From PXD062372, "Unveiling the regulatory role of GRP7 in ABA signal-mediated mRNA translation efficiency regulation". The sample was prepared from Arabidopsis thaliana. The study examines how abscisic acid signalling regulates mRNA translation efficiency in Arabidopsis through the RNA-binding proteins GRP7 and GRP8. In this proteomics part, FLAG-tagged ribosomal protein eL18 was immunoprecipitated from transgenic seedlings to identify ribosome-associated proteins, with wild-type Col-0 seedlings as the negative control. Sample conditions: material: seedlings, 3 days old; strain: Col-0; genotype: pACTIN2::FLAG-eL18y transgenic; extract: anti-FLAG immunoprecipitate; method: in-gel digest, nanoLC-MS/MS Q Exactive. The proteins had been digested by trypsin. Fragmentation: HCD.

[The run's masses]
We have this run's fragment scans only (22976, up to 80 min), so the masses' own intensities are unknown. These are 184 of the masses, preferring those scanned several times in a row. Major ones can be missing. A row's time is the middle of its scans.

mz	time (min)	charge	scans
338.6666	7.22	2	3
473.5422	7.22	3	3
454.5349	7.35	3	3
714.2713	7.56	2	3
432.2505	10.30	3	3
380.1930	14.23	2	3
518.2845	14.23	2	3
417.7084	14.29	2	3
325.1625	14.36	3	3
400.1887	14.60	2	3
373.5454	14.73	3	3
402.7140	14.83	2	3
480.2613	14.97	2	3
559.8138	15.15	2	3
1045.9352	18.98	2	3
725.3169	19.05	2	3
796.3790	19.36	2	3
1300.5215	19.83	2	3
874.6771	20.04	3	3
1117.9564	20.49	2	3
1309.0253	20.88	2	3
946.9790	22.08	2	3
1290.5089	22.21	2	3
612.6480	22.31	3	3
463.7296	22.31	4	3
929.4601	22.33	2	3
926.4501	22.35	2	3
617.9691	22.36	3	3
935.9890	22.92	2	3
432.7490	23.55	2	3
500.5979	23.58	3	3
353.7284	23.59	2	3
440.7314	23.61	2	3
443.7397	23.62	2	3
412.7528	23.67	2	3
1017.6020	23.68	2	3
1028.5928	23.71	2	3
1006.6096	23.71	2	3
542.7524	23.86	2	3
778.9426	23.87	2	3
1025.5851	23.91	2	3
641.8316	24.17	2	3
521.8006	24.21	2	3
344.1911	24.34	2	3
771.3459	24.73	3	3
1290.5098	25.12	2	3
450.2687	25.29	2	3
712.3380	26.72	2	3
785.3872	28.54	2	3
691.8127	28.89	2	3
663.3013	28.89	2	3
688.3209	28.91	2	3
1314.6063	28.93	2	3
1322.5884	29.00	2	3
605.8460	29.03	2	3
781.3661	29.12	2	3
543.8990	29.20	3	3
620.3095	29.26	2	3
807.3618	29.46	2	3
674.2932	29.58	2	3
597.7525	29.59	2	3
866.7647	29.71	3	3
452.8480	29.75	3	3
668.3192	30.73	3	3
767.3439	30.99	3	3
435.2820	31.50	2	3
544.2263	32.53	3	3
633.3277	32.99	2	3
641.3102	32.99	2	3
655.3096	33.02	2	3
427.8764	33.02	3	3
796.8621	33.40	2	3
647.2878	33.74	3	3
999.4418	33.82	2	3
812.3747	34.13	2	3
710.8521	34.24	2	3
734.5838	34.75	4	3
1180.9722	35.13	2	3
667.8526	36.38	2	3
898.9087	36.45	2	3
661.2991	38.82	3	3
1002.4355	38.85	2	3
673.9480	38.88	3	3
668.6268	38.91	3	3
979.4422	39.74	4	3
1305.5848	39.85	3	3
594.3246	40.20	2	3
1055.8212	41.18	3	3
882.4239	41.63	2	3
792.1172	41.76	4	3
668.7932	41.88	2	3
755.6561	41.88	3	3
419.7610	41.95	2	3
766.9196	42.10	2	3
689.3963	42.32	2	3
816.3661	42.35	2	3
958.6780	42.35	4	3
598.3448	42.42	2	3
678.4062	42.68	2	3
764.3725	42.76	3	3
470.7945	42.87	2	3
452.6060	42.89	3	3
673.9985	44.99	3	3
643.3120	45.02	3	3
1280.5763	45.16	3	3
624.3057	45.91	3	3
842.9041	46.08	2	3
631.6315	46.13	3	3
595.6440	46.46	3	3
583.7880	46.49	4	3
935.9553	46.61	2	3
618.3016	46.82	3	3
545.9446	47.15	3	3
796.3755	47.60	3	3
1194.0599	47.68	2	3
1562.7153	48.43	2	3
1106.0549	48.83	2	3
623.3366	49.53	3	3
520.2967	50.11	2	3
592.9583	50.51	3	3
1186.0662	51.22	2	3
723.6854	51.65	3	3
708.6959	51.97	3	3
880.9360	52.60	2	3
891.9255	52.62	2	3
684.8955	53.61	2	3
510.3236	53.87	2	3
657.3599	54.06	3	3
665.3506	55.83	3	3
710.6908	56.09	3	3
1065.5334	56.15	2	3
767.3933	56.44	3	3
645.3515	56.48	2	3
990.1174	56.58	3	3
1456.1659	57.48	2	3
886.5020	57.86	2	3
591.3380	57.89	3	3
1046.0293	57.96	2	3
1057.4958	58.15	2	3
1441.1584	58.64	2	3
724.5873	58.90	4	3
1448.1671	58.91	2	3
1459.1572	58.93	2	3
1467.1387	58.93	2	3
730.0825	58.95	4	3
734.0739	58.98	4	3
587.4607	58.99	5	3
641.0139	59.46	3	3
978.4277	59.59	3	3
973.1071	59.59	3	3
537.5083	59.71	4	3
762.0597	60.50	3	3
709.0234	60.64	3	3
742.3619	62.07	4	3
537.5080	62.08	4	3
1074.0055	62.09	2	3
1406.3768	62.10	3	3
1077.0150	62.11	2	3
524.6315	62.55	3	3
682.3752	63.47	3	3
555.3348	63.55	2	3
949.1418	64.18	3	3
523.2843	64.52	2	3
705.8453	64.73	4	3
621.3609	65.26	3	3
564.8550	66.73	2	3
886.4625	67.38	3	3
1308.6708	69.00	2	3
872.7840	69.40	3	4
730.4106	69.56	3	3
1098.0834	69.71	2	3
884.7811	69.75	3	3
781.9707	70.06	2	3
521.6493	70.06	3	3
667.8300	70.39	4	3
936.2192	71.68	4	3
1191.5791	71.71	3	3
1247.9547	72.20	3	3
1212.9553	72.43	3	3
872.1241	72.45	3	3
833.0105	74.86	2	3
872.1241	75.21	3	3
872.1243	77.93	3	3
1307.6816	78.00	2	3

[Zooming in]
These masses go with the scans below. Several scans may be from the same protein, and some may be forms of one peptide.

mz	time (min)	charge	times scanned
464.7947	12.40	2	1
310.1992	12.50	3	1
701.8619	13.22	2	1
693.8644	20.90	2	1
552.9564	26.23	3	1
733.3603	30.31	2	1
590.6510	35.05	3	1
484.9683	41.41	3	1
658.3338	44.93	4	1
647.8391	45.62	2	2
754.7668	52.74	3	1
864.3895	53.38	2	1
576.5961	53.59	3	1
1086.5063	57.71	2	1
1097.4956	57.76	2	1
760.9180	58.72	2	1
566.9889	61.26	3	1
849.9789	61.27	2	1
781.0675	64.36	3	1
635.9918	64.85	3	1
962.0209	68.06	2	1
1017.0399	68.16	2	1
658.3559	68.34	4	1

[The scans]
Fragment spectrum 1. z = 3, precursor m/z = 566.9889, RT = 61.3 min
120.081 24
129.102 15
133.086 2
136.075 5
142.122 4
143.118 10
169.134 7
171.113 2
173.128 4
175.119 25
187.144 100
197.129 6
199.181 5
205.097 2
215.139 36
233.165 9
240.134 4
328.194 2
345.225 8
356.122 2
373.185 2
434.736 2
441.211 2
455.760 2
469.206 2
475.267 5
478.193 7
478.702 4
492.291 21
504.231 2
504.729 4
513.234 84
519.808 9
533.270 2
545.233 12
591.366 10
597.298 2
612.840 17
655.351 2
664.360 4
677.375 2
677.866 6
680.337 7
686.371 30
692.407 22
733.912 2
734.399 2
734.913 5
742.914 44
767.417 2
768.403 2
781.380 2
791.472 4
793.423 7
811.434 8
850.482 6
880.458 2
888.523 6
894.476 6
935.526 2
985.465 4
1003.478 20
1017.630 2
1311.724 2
Ranked matches:
* TLLFGEKPVTVFGIR with a sodium ion in place of a proton (+21.982 Da) (unlocalised), probability 90%
From: Glyceraldehyde-3-phosphate dehydrogenase GAPC2, cytosolic (GAPC2, Q9FX54) (or a close relative)
Fragment ions: 175.119 -> y1, 345.225 -> y3, 492.291 -> y4, 591.366 -> y5, 692.407 -> y6, 791.472 -> y7, 888.523 -> y8, 612.840 -> y11 2+, 686.371 -> y12 2+, 742.914 -> y13 2+, 215.139 -> b2, 811.434 -> b7, 677.866 -> b12 2+, 328.194 -> y3-NH3, 475.267 -> y4-NH3, 677.375 -> y12-H2O 2+, 733.912 -> y13-H2O 2+, 734.399 -> y13-NH3 2+, 197.129 -> b2-H2O, 793.423 -> b7-H2O, 187.144 -> a2, 143.118 -> internal GI-CO, 171.113 -> internal GI, 205.097 -> internal FG, 356.122 -> internal FGE(na), 469.206 -> internal LFGE(na), 120.081 -> immonium F

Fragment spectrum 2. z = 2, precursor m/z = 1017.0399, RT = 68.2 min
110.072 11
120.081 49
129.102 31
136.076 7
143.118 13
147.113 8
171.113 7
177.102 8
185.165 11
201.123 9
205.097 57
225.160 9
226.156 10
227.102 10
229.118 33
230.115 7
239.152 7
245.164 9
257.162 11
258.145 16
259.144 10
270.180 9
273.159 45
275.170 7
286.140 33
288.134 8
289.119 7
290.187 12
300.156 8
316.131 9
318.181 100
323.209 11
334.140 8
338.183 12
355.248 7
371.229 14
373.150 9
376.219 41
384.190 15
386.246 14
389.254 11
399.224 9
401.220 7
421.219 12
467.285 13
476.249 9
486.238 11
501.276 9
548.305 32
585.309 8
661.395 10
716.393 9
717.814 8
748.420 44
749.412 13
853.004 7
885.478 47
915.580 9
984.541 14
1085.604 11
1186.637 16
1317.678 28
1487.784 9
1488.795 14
Ranked matches:
* FGIVEGLMTTVHSITATQK, probability 99%
From: Glyceraldehyde-3-phosphate dehydrogenase GAPC2, cytosolic (GAPC2, Q9FX54) (or a close relative)
Fragment ions: 147.113 -> y1, 275.170 -> y2, 376.219 -> y3, 548.305 -> y5, 661.395 -> y6, 748.420 -> y7, 885.478 -> y8, 984.541 -> y9, 1085.604 -> y10, 1186.637 -> y11, 1317.678 -> y12, 1487.784 -> y14, 205.097 -> b2, 318.181 -> b3, 716.393 -> b7, 129.102 -> y1-H2O, 257.162 -> y2-H2O, 258.145 -> y2-NH3, 585.309 -> b6-H2O, 177.102 -> a2, 290.187 -> a3, 143.118 -> internal GI-CO, 171.113 -> internal GI, 201.123 -> internal TV, 229.118 -> internal VE, 230.115 -> internal TQ, 270.180 -> internal GIV, 286.140 -> internal VEG, 300.156 -> internal EGL, 316.131 -> internal MTT-H2O, 334.140 -> internal MTT, 338.183 -> internal TVH, 399.224 -> internal GIVE, 110.072 -> immonium H, 120.081 -> immonium F, 1488.795 -> y14 13C

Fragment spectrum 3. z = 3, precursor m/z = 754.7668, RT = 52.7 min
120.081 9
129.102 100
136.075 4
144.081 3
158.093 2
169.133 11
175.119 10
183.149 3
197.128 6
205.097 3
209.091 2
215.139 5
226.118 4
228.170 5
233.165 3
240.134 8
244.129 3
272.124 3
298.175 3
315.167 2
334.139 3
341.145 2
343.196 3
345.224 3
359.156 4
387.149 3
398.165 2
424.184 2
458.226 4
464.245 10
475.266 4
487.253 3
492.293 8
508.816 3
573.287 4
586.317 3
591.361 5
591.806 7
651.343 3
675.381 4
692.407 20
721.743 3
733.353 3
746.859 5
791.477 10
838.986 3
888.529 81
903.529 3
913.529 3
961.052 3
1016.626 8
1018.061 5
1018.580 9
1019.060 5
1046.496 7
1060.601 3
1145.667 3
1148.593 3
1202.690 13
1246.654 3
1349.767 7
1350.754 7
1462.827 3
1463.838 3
Relative to scan 1, the neutral mass is about 563.33 Da heavier. Shared peaks include that scan's y1, y3, y4, y5, y6, y7 and y8.
Ranked matches:
* VKDDKTLLFGEKPVTVFGIR, probability 99%
From: Glyceraldehyde-3-phosphate dehydrogenase GAPC2, cytosolic (GAPC2, Q9FX54)
Fragment ions: 175.119 -> y1, 345.224 -> y3, 492.293 -> y4, 591.361 -> y5, 692.407 -> y6, 791.477 -> y7, 888.529 -> y8, 1016.626 -> y9, 508.816 -> y9 2+, 1145.667 -> y10, 1202.690 -> y11, 1349.767 -> y12, 675.381 -> y12 2+, 1462.827 -> y13, 838.986 -> y15 2+, 1018.061 -> y18 2+, 721.743 -> y19 3+, 228.170 -> b2, 343.196 -> b3, 458.226 -> b4, 586.317 -> b5, 913.529 -> b8, 1060.601 -> b9, 1246.654 -> b11, 158.093 -> y1-NH3, 475.266 -> y4-NH3, 169.133 -> internal PV-CO, 197.128 -> internal PV, 205.097 -> internal FG, 215.139 -> internal TL, 244.129 -> internal KD, 298.175 -> internal PVT, 315.167 -> internal GEK, 334.139 -> internal FGE, 359.156 -> internal KDD, 487.253 -> internal KDDK, 120.081 -> immonium F, 1463.838 -> y13 13C

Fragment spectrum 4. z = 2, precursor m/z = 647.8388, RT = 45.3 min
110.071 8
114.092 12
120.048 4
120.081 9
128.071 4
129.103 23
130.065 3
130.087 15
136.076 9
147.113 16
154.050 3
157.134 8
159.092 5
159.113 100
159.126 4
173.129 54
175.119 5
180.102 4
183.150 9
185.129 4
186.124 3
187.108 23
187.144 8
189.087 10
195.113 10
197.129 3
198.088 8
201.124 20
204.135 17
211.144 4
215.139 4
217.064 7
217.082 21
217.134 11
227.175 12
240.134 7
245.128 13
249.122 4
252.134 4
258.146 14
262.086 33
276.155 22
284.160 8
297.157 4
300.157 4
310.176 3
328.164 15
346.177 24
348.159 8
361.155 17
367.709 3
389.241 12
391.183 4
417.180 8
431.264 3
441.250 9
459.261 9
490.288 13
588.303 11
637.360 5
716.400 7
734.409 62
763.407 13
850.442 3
Ranked matches:
* SLM(ox)NVPFTLEK, probability 99%
From: Phosphoserine aminotransferase 1, chloroplastic (PSAT1, Q96255) (or a close relative)
Fragment ions: 147.113 -> y1, 276.155 -> y2, 389.241 -> y3, 490.288 -> y4, 637.360 -> y5, 734.409 -> y6, 367.709 -> y6 2+, 201.124 -> b2, 348.159 -> b3, 129.103 -> y1-H2O, 130.087 -> y1-NH3, 258.146 -> y2-H2O, 310.176 -> y5-H2O 2+, 716.400 -> y6-H2O, 284.160 -> b3-CH4SO, 173.129 -> a2, 328.164 -> internal PFT-H2O, 346.177 -> internal PFT, 361.155 -> internal M(ox)NV, 459.261 -> internal PFTL, 588.303 -> internal PFTLE, 120.081 -> immonium F

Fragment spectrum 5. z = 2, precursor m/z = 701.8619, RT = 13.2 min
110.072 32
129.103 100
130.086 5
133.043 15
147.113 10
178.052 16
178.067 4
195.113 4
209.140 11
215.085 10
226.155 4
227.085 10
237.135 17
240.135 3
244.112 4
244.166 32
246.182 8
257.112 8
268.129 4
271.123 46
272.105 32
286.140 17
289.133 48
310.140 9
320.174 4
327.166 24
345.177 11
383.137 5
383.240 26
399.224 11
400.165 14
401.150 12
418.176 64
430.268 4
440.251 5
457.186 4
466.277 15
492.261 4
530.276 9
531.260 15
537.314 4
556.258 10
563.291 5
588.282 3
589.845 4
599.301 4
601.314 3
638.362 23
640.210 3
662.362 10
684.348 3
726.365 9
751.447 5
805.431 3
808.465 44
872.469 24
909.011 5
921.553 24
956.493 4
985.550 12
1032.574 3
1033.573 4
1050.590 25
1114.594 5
Ranked matches:
* C(cam)KELGITAM(ox)HVK, probability 99%
From: Small ribosomal subunit protein uS11z (RPS14A, Q9SIH0) (or a close relative)
Fragment ions: 147.113 -> y1, 246.182 -> y2, 383.240 -> y3, 530.276 -> y4, 601.314 -> y5, 872.469 -> y8, 985.550 -> y9, 1114.594 -> y10, 289.133 -> b2, 418.176 -> b3, 531.260 -> b4, 588.282 -> b5, 129.103 -> y1-H2O, 130.086 -> y1-NH3, 466.277 -> y4-CH4SO, 537.314 -> y5-CH4SO, 638.362 -> y6-CH4SO, 751.447 -> y7-CH4SO, 399.224 -> y7-H2O 2+, 808.465 -> y8-CH4SO, 921.553 -> y9-CH4SO, 1050.590 -> y10-CH4SO, 271.123 -> b2-H2O, 272.105 -> b2-NH3, 400.165 -> b3-H2O, 401.150 -> b3-NH3, 956.493 -> b9-CH4SO, 133.043 -> a1, 209.140 -> internal HV-CO, 237.135 -> internal HV, 457.186 -> internal TAM(ox)H, 110.072 -> immonium H

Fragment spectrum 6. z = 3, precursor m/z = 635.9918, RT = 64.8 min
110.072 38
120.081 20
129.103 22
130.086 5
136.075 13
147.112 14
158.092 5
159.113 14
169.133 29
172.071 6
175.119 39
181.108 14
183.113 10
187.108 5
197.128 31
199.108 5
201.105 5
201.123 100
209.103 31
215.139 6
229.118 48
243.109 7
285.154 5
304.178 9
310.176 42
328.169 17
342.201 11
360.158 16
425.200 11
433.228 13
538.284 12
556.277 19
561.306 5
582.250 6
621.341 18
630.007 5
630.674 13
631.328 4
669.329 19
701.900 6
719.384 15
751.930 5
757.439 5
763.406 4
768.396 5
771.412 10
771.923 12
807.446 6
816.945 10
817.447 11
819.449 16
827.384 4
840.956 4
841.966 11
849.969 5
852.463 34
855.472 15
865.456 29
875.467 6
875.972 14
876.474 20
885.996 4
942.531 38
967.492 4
Ranked matches:
* DLIGNAQDITPVMLDYK, probability 99%
From: Phosphoserine aminotransferase 1, chloroplastic (PSAT1, Q96255)
Fragment ions: 147.112 -> y1, 310.176 -> y2, 425.200 -> y3, 538.284 -> y4, 669.329 -> y5, 768.396 -> y6, 865.456 -> y7, 433.228 -> y7 2+, 229.118 -> b2, 342.201 -> b3, 827.384 -> b8, 129.103 -> y1-H2O, 130.086 -> y1-NH3, 201.123 -> a2, 243.109 -> internal GNA, 285.154 -> internal IGN, 328.169 -> internal PVM, 360.158 -> internal MLD, 556.277 -> internal PVMLD, 136.075 -> immonium Y

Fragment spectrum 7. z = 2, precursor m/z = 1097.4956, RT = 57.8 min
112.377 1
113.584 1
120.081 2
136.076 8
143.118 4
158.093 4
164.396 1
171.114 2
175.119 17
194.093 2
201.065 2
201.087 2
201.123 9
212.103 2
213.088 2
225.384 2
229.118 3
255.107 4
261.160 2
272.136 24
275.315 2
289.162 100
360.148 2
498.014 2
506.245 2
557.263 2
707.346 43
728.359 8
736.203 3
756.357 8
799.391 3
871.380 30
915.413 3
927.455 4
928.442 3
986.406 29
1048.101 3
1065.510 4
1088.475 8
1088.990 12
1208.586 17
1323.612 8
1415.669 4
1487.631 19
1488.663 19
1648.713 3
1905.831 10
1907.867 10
Ranked matches:
* GILGYTEDDVVSTDFVGDNR with a sodium ion in place of a proton (+21.982 Da); the site is not settled, probability 40%
From: Glyceraldehyde-3-phosphate dehydrogenase GAPC2, cytosolic (GAPC2, Q9FX54) (or a close relative), if the peptide is right
Fragment ions: 175.119 -> y1, 289.162 -> y2, 707.346 -> y6, 1208.586 -> y11, 1323.612 -> y12, 171.114 -> b2, 756.357 -> b7, 871.380 -> b8, 986.406 -> b9, 1905.831 -> b18, 158.093 -> y1-NH3, 272.136 -> y2-NH3, 143.118 -> a2, 728.359 -> a7, 1088.990 -> precursor-NH3 2+, 120.081 -> immonium F, 136.076 -> immonium Y

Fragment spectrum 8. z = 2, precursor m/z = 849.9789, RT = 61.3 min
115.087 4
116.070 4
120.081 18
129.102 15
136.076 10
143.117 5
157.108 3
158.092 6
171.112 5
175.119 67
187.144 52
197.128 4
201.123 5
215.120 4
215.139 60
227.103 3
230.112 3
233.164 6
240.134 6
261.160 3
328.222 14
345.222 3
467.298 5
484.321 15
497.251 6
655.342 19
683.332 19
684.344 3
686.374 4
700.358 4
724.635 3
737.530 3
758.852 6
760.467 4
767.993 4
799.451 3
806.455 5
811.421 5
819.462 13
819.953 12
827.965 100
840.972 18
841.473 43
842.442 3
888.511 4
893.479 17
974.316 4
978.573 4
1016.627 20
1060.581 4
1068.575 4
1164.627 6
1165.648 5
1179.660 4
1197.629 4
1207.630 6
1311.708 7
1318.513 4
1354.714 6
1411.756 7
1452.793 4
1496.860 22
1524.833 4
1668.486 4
Same neutral mass as scan 1, in a different charge state and at about the same time. Recurring here: that scan's b2, b7, y1, y3 and y12 2+.
Ranked matches:
* TLLFGEKPVTVFGIR plus a sodium ion in place of a proton (+21.982 Da), site not determined, probability 90%
From: Glyceraldehyde-3-phosphate dehydrogenase GAPC2, cytosolic (GAPC2, Q9FX54) (or a close relative)
Fragment ions: 175.119 -> y1, 345.222 -> y3, 1016.627 -> y9, 686.374 -> y12 2+, 799.451 -> y14 2+, 215.139 -> b2, 328.222 -> b3, 683.332 -> b6, 811.421 -> b7, 1354.714 -> b12, 1411.756 -> b13, 1524.833 -> b14, 157.108 -> y1-H2O, 158.092 -> y1-NH3, 1207.630 -> y11-NH3, 197.128 -> b2-H2O, 187.144 -> a2, 655.342 -> a6, 840.972 -> precursor-H2O 2+, 841.473 -> precursor-NH3 2+, 143.117 -> internal GI-CO, 171.112 -> internal GI, 201.123 -> internal VT, 233.164 -> internal LF-CO, 261.160 -> internal LF, 120.081 -> immonium F

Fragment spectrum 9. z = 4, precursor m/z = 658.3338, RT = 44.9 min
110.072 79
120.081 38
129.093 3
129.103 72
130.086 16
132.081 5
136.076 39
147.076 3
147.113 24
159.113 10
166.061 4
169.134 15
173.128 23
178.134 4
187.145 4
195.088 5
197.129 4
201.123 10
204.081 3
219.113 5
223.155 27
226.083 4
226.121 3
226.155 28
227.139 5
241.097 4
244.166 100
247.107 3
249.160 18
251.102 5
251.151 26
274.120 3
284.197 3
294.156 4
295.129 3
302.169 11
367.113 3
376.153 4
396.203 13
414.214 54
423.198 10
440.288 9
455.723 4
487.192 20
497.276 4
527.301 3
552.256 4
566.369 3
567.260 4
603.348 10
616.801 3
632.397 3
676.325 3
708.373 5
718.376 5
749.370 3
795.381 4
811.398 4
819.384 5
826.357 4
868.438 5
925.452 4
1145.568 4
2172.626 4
Ranked matches:
* YLHIC(cam)ANETIHGVEFKDYPVPK, probability 90%
From: Phosphoserine aminotransferase 1, chloroplastic (PSAT1, Q96255)
Fragment ions: 147.113 -> y1, 244.166 -> y2, 440.288 -> y4, 603.348 -> y5, 718.376 -> y6, 497.276 -> y8 2+, 708.373 -> y12 2+, 414.214 -> b3, 527.301 -> b4, 819.384 -> b14 2+, 129.103 -> y1-H2O, 130.086 -> y1-NH3, 226.155 -> y2-H2O, 227.139 -> y2-NH3, 396.203 -> b3-H2O, 249.160 -> a2, 169.134 -> internal PV-CO, 195.088 -> internal HG, 197.129 -> internal PV, 223.155 -> internal LH-CO, 251.151 -> internal LH, 294.156 -> internal HGV, 376.153 -> internal DYP, 423.198 -> internal HGVE, 110.072 -> immonium H, 120.081 -> immonium F, 136.076 -> immonium Y

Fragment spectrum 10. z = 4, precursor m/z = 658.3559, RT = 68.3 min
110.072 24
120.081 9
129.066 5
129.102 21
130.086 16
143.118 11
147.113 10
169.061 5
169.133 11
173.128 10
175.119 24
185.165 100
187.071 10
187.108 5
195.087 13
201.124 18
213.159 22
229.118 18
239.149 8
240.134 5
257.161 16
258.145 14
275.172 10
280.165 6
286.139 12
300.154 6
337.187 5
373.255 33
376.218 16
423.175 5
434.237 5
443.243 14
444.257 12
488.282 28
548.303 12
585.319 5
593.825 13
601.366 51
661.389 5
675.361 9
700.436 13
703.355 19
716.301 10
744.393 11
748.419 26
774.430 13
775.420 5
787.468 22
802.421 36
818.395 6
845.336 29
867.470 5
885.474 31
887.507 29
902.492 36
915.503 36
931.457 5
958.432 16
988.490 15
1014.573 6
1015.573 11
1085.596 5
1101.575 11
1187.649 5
Against scan 2, the neutral mass is about 597.33 Da heavier. Recurring here: that scan's y1, y2, y3, y5, y6, y7, y8 and y10. Moved by the same mass: scan 2's b2 to 802.421 (b7 here), b3 to 915.503 (b8 here).
Ranked matches:
* VINDRFGIVEGLMTTVHSITATQK, probability 99%
From: Glyceraldehyde-3-phosphate dehydrogenase GAPC2, cytosolic (GAPC2, Q9FX54) (or a close relative)
Fragment ions: 147.113 -> y1, 275.172 -> y2, 376.218 -> y3, 548.303 -> y5, 661.389 -> y6, 748.419 -> y7, 885.474 -> y8, 443.243 -> y8 2+, 1085.596 -> y10, 593.825 -> y11 2+, 744.393 -> y14 2+, 213.159 -> b2, 802.421 -> b7, 915.503 -> b8, 1014.573 -> b9, 129.102 -> y1-H2O, 130.086 -> y1-NH3, 257.161 -> y2-H2O, 258.145 -> y2-NH3, 867.470 -> y8-H2O, 434.237 -> y8-H2O 2+, 185.165 -> a2, 774.430 -> a7, 887.507 -> a8, 169.061 -> internal EG-H2O, 173.128 -> internal TV-CO, 187.071 -> internal EG, 201.124 -> internal TV, 229.118 -> internal VE, 286.139 -> internal VEG, 300.154 -> internal EGL, 110.072 -> immonium H, 120.081 -> immonium F

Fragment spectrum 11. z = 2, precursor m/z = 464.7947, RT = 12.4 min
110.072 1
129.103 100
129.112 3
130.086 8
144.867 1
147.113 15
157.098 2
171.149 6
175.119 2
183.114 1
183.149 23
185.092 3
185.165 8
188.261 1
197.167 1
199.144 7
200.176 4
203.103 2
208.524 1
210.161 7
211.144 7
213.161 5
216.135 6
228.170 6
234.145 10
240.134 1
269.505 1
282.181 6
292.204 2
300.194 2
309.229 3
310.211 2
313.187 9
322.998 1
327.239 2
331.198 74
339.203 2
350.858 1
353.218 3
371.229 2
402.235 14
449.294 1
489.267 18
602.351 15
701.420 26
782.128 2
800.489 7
Ranked matches:
* KVVISAPSK, probability 99%
From: Glyceraldehyde-3-phosphate dehydrogenase GAPC2, cytosolic (GAPC2, Q9FX54) (or a close relative)
Fragment ions: 147.113 -> y1, 234.145 -> y2, 331.198 -> y3, 402.235 -> y4, 489.267 -> y5, 602.351 -> y6, 701.420 -> y7, 800.489 -> y8, 228.170 -> b2, 327.239 -> b3, 129.103 -> y1-H2O, 130.086 -> y1-NH3, 216.135 -> y2-H2O, 313.187 -> y3-H2O, 210.161 -> b2-H2O, 211.144 -> b2-NH3, 309.229 -> b3-H2O, 310.211 -> b3-NH3, 200.176 -> a2, 157.098 -> internal PS-CO, 171.149 -> internal VV-CO, 185.092 -> internal PS, 185.165 -> internal VI-CO, 199.144 -> internal VV, 213.161 -> internal VI, 282.181 -> internal VIS-H2O, 300.194 -> internal VIS, 371.229 -> internal VISA

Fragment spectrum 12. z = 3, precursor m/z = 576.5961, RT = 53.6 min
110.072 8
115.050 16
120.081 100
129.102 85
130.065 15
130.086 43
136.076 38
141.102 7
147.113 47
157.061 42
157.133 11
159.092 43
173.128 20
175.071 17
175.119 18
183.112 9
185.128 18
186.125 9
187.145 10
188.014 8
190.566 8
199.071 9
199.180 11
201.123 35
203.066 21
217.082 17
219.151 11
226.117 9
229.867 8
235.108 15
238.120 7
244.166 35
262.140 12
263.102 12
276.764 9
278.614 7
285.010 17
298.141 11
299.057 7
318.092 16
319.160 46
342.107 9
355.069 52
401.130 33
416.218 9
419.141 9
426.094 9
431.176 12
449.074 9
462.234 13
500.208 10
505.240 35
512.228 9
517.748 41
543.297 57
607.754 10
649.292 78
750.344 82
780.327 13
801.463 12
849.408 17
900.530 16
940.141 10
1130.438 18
Ranked matches:
* SDDTVDFVVTGSWGDK, probability 99%
From: Phosphoserine aminotransferase 1, chloroplastic (PSAT1, Q96255)
Fragment ions: 147.113 -> y1, 262.140 -> y2, 319.160 -> y3, 505.240 -> y4, 649.292 -> y6, 750.344 -> y7, 849.408 -> y8, 203.066 -> b2, 318.092 -> b3, 419.141 -> b4, 129.102 -> y1-H2O, 130.086 -> y1-NH3, 401.130 -> b4-H2O, 175.071 -> a2, 173.128 -> internal TV-CO, 183.112 -> internal TV-H2O, 199.071 -> internal DT-H2O, 201.123 -> internal TV, 217.082 -> internal DT, 235.108 -> internal DF-CO, 263.102 -> internal DF, 431.176 -> internal DDTV, 120.081 -> immonium F, 159.092 -> immonium W

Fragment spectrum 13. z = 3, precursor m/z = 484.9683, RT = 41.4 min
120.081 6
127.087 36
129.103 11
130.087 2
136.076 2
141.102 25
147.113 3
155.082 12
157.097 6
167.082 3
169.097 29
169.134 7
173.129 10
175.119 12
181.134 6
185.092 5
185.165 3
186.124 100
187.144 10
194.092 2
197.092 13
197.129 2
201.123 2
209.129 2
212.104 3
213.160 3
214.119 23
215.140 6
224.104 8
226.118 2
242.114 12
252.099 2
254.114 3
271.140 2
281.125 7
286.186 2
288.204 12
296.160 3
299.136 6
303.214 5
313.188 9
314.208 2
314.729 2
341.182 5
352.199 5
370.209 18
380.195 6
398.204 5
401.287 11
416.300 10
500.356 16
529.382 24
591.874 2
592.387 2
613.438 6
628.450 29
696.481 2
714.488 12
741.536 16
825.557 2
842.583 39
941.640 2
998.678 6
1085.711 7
Ranked matches:
* NVGPSGVTIVIIRK, probability 99%
From: Phosphoserine aminotransferase 1, chloroplastic (PSAT1, Q96255) (or a close relative)
Fragment ions: 147.113 -> y1, 303.214 -> y2, 416.300 -> y3, 529.382 -> y4, 628.450 -> y5, 314.729 -> y5 2+, 741.536 -> y6, 842.583 -> y7, 998.678 -> y9, 1085.711 -> y10, 214.119 -> b2, 271.140 -> b3, 129.103 -> y1-H2O, 130.087 -> y1-NH3, 286.186 -> y2-NH3, 825.557 -> y7-NH3, 197.092 -> b2-NH3, 254.114 -> b3-NH3, 186.124 -> a2, 127.087 -> internal GP-CO, 155.082 -> internal GP, 157.097 -> internal VG, 167.082 -> internal PS-H2O, 173.129 -> internal VT-CO, 185.092 -> internal PS, 185.165 -> internal IV-CO, 187.144 -> internal TI-CO, 197.129 -> internal TI-H2O, 201.123 -> internal VT, 213.160 -> internal IV, 215.140 -> internal TI, 224.104 -> internal GPS-H2O, 242.114 -> internal GPS, 299.136 -> internal GPSG, 314.208 -> internal VTI, 341.182 -> internal VGPS

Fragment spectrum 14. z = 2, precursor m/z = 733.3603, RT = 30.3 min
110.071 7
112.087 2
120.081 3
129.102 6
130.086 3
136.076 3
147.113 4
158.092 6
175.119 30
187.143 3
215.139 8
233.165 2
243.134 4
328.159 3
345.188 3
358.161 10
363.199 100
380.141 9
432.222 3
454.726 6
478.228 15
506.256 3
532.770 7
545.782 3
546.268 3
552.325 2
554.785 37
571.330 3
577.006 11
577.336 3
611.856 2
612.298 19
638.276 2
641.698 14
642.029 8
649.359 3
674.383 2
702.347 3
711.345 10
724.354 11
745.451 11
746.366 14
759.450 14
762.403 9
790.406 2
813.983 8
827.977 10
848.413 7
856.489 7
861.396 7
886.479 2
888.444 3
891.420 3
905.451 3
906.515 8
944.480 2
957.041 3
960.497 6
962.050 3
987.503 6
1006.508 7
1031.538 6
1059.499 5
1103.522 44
Ranked matches:
* IEDVTPIPTDSTR and a sodium ion in place of a proton (+21.982 Da), position not fixed by the fragments, probability 90%
From: Small ribosomal subunit protein uS11z (RPS14A, Q9SIH0) (or a close relative)
Fragment ions: 175.119 -> y1, 363.199 -> y3, 478.228 -> y4, 886.479 -> y8, 987.503 -> y9, 612.298 -> y11 2+, 243.134 -> b2, 380.141 -> b3, 790.406 -> b7, 1103.522 -> b10, 158.092 -> y1-NH3, 345.188 -> y3-H2O, 215.139 -> a2, 762.403 -> a7, 724.354 -> precursor-H2O 2+, 112.087 -> immonium R-NH3

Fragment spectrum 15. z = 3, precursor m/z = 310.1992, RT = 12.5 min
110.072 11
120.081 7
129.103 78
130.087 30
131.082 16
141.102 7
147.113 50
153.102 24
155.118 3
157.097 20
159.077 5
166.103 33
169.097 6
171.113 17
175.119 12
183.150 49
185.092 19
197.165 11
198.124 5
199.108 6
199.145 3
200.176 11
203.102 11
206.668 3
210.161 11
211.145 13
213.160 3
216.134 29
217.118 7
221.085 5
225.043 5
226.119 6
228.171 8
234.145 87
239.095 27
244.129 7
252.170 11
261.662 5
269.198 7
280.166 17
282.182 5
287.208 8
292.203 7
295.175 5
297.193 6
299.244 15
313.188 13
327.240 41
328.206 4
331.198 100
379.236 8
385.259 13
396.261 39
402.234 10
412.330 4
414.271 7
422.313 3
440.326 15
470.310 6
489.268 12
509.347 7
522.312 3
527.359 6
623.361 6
The same neutral mass as scan 11, at another charge and at about the same time. Recurring here: that scan's b2, b3, y1, y2, y3, y4 and y5.
Ranked matches:
* KVVISAPSK, probability 99%
From: Glyceraldehyde-3-phosphate dehydrogenase GAPC2, cytosolic (GAPC2, Q9FX54) (or a close relative)
Fragment ions: 147.113 -> y1, 234.145 -> y2, 331.198 -> y3, 166.103 -> y3 2+, 402.234 -> y4, 489.268 -> y5, 228.171 -> b2, 327.240 -> b3, 440.326 -> b4, 527.359 -> b5, 129.103 -> y1-H2O, 130.087 -> y1-NH3, 216.134 -> y2-H2O, 217.118 -> y2-NH3, 313.188 -> y3-H2O, 157.097 -> y3-H2O 2+, 210.161 -> b2-H2O, 211.145 -> b2-NH3, 155.118 -> b3-H2O 2+, 422.313 -> b4-H2O, 509.347 -> b5-H2O, 200.176 -> a2, 299.244 -> a3, 412.330 -> a4, 131.082 -> internal SA-CO, 141.102 -> internal AP-CO, 159.077 -> internal SA, 169.097 -> internal AP, 185.092 -> internal PS, 199.145 -> internal VV, 213.160 -> internal VI

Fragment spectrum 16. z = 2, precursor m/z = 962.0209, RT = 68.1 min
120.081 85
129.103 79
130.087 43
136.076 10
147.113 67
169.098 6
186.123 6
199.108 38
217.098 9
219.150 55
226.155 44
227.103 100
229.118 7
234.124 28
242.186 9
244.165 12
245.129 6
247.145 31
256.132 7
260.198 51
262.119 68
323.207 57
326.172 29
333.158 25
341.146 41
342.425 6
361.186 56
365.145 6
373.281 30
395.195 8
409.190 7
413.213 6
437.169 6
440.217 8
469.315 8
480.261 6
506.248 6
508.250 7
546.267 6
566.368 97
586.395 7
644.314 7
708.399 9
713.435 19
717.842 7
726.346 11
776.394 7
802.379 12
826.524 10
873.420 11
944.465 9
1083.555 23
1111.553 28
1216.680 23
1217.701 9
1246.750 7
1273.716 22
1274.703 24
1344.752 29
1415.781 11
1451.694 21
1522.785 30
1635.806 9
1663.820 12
Ranked matches:
* VFNFAAGPATLPENVLLK and a sodium ion in place of a proton (+21.982 Da), position not fixed by the fragments, probability 90%
From: Phosphoserine aminotransferase 1, chloroplastic (PSAT1, Q96255)
Fragment ions: 147.113 -> y1, 260.198 -> y2, 373.281 -> y3, 586.395 -> y5, 1273.716 -> y12, 1344.752 -> y13, 1415.781 -> y14, 708.399 -> y14 2+, 247.145 -> b2, 361.186 -> b3, 508.250 -> b4, 1451.694 -> b14, 129.103 -> y1-H2O, 130.087 -> y1-NH3, 242.186 -> y2-H2O, 219.150 -> a2, 480.261 -> a4, 333.158 -> internal NFA, 365.145 -> internal E(na)NV, 409.190 -> internal FNF, 120.081 -> immonium F

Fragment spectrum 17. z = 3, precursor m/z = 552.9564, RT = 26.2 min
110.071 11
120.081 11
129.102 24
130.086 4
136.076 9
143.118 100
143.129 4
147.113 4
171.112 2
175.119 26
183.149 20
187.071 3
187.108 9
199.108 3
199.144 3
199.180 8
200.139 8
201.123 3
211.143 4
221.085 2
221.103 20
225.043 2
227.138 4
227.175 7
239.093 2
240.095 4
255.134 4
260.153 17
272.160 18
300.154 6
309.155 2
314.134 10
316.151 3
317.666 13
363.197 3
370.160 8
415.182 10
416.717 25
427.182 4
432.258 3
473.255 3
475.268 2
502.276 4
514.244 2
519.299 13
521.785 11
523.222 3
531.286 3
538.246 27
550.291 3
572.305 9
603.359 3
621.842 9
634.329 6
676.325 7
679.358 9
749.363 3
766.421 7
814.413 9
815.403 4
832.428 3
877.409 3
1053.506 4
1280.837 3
Ranked matches:
* (cam)-IEDVTPIPTDSTRR, probability 80%
* IE(cam)DVTPIPTDSTRR, probability 5%
The peaks do not settle the modification site.
From: Small ribosomal subunit protein uS11z (RPS14A, Q9SIH0) (or a close relative)
Fragment ions (first sequence): 175.119 -> y1, 519.299 -> y4, 260.153 -> y4 2+, 634.329 -> y5, 317.666 -> y5 2+, 832.428 -> y7, 416.717 -> y7 2+, 473.255 -> y8 2+, 521.785 -> y9 2+, 572.305 -> y10 2+, 621.842 -> y11 2+, 679.358 -> y12 2+, 171.112 -> b1, 300.154 -> b2, 415.182 -> b3, 514.244 -> b4, 502.276 -> y4-NH3, 309.155 -> y5-NH3 2+, 814.413 -> y7-H2O, 815.403 -> y7-NH3, 143.118 -> a1, 272.160 -> a2, 183.149 -> internal PI-CO, 199.108 -> internal TP, 201.123 -> internal VT, 211.143 -> internal PI, 314.134 -> internal PTD, 316.151 -> internal DVT

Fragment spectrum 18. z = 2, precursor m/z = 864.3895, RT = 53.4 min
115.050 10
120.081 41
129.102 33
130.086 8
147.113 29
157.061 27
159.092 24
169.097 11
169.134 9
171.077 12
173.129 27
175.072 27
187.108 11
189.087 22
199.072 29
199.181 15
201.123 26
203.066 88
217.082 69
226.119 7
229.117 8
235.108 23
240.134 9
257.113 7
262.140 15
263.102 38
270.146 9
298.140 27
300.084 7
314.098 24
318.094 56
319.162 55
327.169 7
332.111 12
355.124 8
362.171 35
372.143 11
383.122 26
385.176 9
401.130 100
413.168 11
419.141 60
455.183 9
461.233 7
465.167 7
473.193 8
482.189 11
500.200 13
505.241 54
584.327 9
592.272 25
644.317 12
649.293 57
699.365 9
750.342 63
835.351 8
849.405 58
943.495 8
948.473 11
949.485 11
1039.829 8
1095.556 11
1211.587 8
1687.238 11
The same neutral mass as scan 12, in a different charge state and at about the same time. Shared peaks include that scan's b4, y1, y2, y3, y4, y6, y7 and y8.
Ranked matches:
* SDDTVDFVVTGSWGDK, probability 99%
From: Phosphoserine aminotransferase 1, chloroplastic (PSAT1, Q96255)
Fragment ions: 147.113 -> y1, 262.140 -> y2, 319.162 -> y3, 505.241 -> y4, 592.272 -> y5, 649.293 -> y6, 750.342 -> y7, 849.405 -> y8, 948.473 -> y9, 1095.556 -> y10, 203.066 -> b2, 318.094 -> b3, 419.141 -> b4, 129.102 -> y1-H2O, 130.086 -> y1-NH3, 300.084 -> b3-H2O, 401.130 -> b4-H2O, 500.200 -> b5-H2O, 175.072 -> a2, 173.129 -> internal TV-CO, 189.087 -> internal DT-CO, 199.072 -> internal DT-H2O, 201.123 -> internal TV, 217.082 -> internal DT, 235.108 -> internal DF-CO, 263.102 -> internal DF, 314.098 -> internal DDT-H2O, 332.111 -> internal DDT, 362.171 -> internal VDF, 120.081 -> immonium F, 159.092 -> immonium W

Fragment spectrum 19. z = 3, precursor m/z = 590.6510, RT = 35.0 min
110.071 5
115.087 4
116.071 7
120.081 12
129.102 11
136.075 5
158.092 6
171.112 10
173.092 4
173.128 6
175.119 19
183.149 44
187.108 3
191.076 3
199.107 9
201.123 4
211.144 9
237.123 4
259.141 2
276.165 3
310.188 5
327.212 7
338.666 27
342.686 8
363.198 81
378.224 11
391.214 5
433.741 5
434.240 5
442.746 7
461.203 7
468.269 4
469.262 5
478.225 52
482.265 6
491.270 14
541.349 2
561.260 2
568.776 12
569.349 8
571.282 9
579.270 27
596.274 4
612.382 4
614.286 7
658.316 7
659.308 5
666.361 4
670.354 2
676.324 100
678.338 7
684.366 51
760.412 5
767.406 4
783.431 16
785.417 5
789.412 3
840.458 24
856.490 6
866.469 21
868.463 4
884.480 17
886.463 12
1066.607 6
Against scan 14, the neutral mass is about 304.23 Da heavier. Shared peaks include that scan's y1, y3, y4 and y8. Moved by the same mass: scan 14's b3 to 684.366 (b6 here).
Ranked matches:
* IGRIEDVTPIPTDSTR, probability 99%
From: Small ribosomal subunit protein uS11z (RPS14A, Q9SIH0) (or a close relative)
Fragment ions: 175.119 -> y1, 276.165 -> y2, 363.198 -> y3, 478.225 -> y4, 579.270 -> y5, 676.324 -> y6, 338.666 -> y6 2+, 789.412 -> y7, 886.463 -> y8, 171.112 -> b2, 327.212 -> b3, 684.366 -> b6, 342.686 -> b6 2+, 783.431 -> b7, 884.480 -> b8, 442.746 -> b8 2+, 491.270 -> b9 2+, 158.092 -> y1-NH3, 259.141 -> y2-NH3, 461.203 -> y4-NH3, 561.260 -> y5-H2O, 658.316 -> y6-H2O, 868.463 -> y8-H2O, 310.188 -> b3-NH3, 666.361 -> b6-H2O, 866.469 -> b8-H2O, 433.741 -> b8-H2O 2+, 482.265 -> b9-H2O 2+, 856.490 -> a8, 173.128 -> internal VT-CO, 183.149 -> internal PI-CO, 199.107 -> internal TP, 201.123 -> internal VT, 211.144 -> internal PI, 434.240 -> b8-H2O 2+ 13C

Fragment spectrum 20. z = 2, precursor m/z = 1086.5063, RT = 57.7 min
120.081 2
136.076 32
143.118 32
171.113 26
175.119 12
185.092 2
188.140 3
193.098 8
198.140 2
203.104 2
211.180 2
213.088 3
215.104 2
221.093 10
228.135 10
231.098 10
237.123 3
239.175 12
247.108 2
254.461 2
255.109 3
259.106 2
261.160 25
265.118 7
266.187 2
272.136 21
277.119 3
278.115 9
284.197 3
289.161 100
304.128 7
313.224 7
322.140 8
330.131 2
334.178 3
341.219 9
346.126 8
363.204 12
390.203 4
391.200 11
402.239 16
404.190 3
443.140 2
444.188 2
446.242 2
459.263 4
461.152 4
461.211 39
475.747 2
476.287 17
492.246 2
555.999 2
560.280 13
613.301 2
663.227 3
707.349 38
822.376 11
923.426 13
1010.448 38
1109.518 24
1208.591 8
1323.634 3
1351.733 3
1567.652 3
Ranked matches:
* GILGYTEDDVVSTDFVGDNR, probability 99%
From: Glyceraldehyde-3-phosphate dehydrogenase GAPC2, cytosolic (GAPC2, Q9FX54) (or a close relative)
Fragment ions: 175.119 -> y1, 289.161 -> y2, 404.190 -> y3, 461.211 -> y4, 560.280 -> y5, 707.349 -> y6, 822.376 -> y7, 923.426 -> y8, 1010.448 -> y9, 1109.518 -> y10, 1208.591 -> y11, 171.113 -> b2, 284.197 -> b3, 341.219 -> b4, 272.136 -> y2-NH3, 444.188 -> y4-NH3, 266.187 -> b3-H2O, 143.118 -> a2, 313.224 -> a4, 193.098 -> internal GY-CO, 203.104 -> internal TE-CO, 213.088 -> internal TE-H2O, 215.104 -> internal DV, 221.093 -> internal GY, 231.098 -> internal TE, 237.123 -> internal YT-CO, 247.108 -> internal YT-H2O, 265.118 -> internal YT, 304.128 -> internal GYT-H2O, 322.140 -> internal GYT, 330.131 -> internal DDV, 334.178 -> internal LGY, 346.126 -> internal TED, 461.152 -> internal TEDD, 120.081 -> immonium F, 136.076 -> immonium Y

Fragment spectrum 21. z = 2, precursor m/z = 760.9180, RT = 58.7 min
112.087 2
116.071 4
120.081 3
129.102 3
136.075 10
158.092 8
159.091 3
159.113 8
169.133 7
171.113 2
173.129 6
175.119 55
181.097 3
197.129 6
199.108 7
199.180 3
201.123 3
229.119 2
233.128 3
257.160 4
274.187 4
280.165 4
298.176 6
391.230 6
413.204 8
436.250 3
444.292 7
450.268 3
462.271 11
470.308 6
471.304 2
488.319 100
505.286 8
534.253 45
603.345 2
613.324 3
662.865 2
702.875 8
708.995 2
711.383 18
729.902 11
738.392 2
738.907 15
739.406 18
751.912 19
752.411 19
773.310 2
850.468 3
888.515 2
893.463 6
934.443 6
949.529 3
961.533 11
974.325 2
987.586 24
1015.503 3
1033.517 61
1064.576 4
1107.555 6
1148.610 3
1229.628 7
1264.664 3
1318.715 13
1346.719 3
Ranked matches:
* VPTVDVSVVDLTVR, carrying a sodium ion in place of a proton (+21.982 Da) at an undetermined site, probability 90%
From: Glyceraldehyde-3-phosphate dehydrogenase GAPC2, cytosolic (GAPC2, Q9FX54) (or a close relative)
Fragment ions: 175.119 -> y1, 274.187 -> y2, 488.319 -> y4, 603.345 -> y5, 888.515 -> y8, 987.586 -> y9, 711.383 -> y13 2+, 197.129 -> b2, 298.176 -> b3, 534.253 -> b5, 1033.517 -> b10, 1346.719 -> b13, 158.092 -> y1-NH3, 257.160 -> y2-NH3, 470.308 -> y4-H2O, 436.250 -> y8-NH3 2+, 1107.555 -> y10-NH3, 702.875 -> y13-NH3 2+, 280.165 -> b3-H2O, 1015.503 -> b10-H2O, 1229.628 -> b12-H2O, 169.133 -> a2, 1318.715 -> a13, 751.912 -> precursor-H2O 2+, 752.411 -> precursor-NH3 2+, 171.113 -> internal PT-CO, 173.129 -> internal TV-CO, 181.097 -> internal PT-H2O, 199.108 -> internal PT, 201.123 -> internal TV, 229.119 -> internal DL, 112.087 -> immonium R-NH3

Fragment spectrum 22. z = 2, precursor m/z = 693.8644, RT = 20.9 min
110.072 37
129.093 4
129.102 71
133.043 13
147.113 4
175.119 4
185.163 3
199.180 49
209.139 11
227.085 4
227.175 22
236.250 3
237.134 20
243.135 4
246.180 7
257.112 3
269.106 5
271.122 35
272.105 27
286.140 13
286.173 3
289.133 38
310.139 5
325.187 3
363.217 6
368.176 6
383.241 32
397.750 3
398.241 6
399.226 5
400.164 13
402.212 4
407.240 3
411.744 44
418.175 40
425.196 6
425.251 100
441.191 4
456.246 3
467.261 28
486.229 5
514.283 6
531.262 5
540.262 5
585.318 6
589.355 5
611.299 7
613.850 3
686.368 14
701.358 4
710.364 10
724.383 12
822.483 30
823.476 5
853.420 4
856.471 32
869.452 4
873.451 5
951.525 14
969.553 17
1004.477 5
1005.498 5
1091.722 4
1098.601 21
Compared with scan 5, the neutral mass is about 15.99 Da lighter. The peaks in common include scan 5's b2, b3, b4, y1, y2 and y3. Shifted by that mass: scan 5's y4 to 514.283, y5 to 585.318, y8 to 856.471, y9 to 969.553, y10 to 1098.601.
Ranked matches:
* C(cam)KELGITAMHVK, probability 99%
From: Small ribosomal subunit protein uS11z (RPS14A, Q9SIH0) (or a close relative)
Fragment ions: 147.113 -> y1, 246.180 -> y2, 383.241 -> y3, 514.283 -> y4, 585.318 -> y5, 686.368 -> y6, 856.471 -> y8, 969.553 -> y9, 1098.601 -> y10, 613.850 -> y11 2+, 289.133 -> b2, 418.175 -> b3, 531.262 -> b4, 701.358 -> b6, 873.451 -> b8, 1004.477 -> b9, 129.102 -> y1-H2O, 271.122 -> b2-H2O, 272.105 -> b2-NH3, 400.164 -> b3-H2O, 133.043 -> a1, 209.139 -> internal HV-CO, 237.134 -> internal HV, 243.135 -> internal EL, 269.106 -> internal MH, 368.176 -> internal MHV, 441.191 -> internal TAMH, 110.072 -> immonium H

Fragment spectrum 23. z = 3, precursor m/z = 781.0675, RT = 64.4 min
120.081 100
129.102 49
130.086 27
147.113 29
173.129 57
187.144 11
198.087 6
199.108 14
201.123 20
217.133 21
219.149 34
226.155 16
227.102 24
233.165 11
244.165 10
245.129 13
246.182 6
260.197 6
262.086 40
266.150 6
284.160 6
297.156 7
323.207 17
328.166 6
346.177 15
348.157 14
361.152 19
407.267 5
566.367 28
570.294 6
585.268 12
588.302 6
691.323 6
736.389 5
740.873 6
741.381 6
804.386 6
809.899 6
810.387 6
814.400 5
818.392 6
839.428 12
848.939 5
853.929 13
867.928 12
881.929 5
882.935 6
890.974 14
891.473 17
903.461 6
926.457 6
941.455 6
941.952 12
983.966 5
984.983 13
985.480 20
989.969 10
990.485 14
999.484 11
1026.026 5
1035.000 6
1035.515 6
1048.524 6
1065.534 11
Compared with scan 4, this peptide measures about 1046.52 Da heavier. Shared peaks include that scan's b2, b3 and y1. Moved by the same mass, divided by the ion's charge: scan 4's y6 2+ to 890.974 (y15 2+ here).
Ranked matches:
* SLM(ox)NVPFTLEKSELEAEFIK, probability 99%
From: Phosphoserine aminotransferase 1, chloroplastic (PSAT1, Q96255) (or a close relative)
Fragment ions: 147.113 -> y1, 260.197 -> y2, 407.267 -> y3, 736.389 -> y6, 1065.534 -> y9, 890.974 -> y15 2+, 201.123 -> b2, 348.157 -> b3, 867.928 -> b15 2+, 903.461 -> b16 2+, 129.102 -> y1-H2O, 130.086 -> y1-NH3, 1048.524 -> y9-NH3, 284.160 -> b3-CH4SO, 173.129 -> a2, 328.166 -> internal PFT-H2O, 346.177 -> internal PFT, 361.152 -> internal M(ox)NV, 588.302 -> internal PFTLE, 120.081 -> immonium F, 891.473 -> y15 2+ 13C

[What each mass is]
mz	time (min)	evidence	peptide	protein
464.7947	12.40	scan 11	KVVISAPSK	GAPC2 (or a close relative)
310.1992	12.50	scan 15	KVVISAPSK	GAPC2 (or a close relative)
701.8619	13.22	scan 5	C(cam)KELGITAM(ox)HVK	RPS14A (or a close relative)
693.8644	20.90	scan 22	C(cam)KELGITAMHVK	RPS14A (or a close relative)
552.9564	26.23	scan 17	(cam)-IEDVTPIPTDSTRR (site uncertain)	RPS14A (or a close relative)
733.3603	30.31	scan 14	IEDVTPIPTDSTR plus a sodium ion in place of a proton (+21.982 Da), site not determined	RPS14A (or a close relative)
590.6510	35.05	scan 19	IGRIEDVTPIPTDSTR	RPS14A (or a close relative)
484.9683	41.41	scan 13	NVGPSGVTIVIIRK	PSAT1 (or a close relative)
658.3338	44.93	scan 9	YLHIC(cam)ANETIHGVEFKDYPVPK	PSAT1
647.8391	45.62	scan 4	SLM(ox)NVPFTLEK	PSAT1 (or a close relative)
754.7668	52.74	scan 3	VKDDKTLLFGEKPVTVFGIR	GAPC2
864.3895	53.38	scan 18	SDDTVDFVVTGSWGDK	PSAT1
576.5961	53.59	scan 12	SDDTVDFVVTGSWGDK	PSAT1
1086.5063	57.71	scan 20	GILGYTEDDVVSTDFVGDNR	GAPC2 (or a close relative)
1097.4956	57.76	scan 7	GILGYTEDDVVSTDFVGDNR + a sodium ion in place of a proton (+21.982 Da) (site open) (only a guess)	GAPC2 (or a close relative), if the peptide is right
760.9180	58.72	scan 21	VPTVDVSVVDLTVR with a sodium ion in place of a proton (+21.982 Da); the site is not settled	GAPC2 (or a close relative)
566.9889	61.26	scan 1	TLLFGEKPVTVFGIR and a sodium ion in place of a proton (+21.982 Da), position not fixed by the fragments	GAPC2 (or a close relative)
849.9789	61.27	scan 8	TLLFGEKPVTVFGIR and a sodium ion in place of a proton (+21.982 Da), position not fixed by the fragments	GAPC2 (or a close relative)
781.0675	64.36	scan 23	SLM(ox)NVPFTLEKSELEAEFIK	PSAT1 (or a close relative)
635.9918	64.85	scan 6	DLIGNAQDITPVMLDYK	PSAT1
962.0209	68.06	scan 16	VFNFAAGPATLPENVLLK + a sodium ion in place of a proton (+21.982 Da) (site open)	PSAT1
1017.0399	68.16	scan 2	FGIVEGLMTTVHSITATQK	GAPC2 (or a close relative)
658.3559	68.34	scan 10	VINDRFGIVEGLMTTVHSITATQK	GAPC2 (or a close relative)

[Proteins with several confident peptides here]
- Scans 1, 2, 3, 8, 10, 11, 15, 20 and 21: 7 peptides of Glyceraldehyde-3-phosphate dehydrogenase GAPC2, cytosolic (GAPC2, Q9FX54). These scans cover residues 65-84, 122-130, 167-190, 239-252 and 276-295 of its 338 residues. 6 of the peptides could also come from a close relative. Scan 7 may belong here too.
- Scans 4, 6, 9, 12, 13, 16, 18 and 23: 7 peptides of Phosphoserine aminotransferase 1, chloroplastic (PSAT1, Q96255). These scans cover residues 73-90, 159-174, 213-234, 266-296 and 364-383 of its 430 residues. 3 of the peptides could also come from a close relative.
- Scans 5, 14, 17, 19 and 22: 4 peptides of Small ribosomal subunit protein uS11z (RPS14A, Q9SIH0). These scans cover residues 84-95 and 125-141 of its 150 residues. Each could also come from a close relative.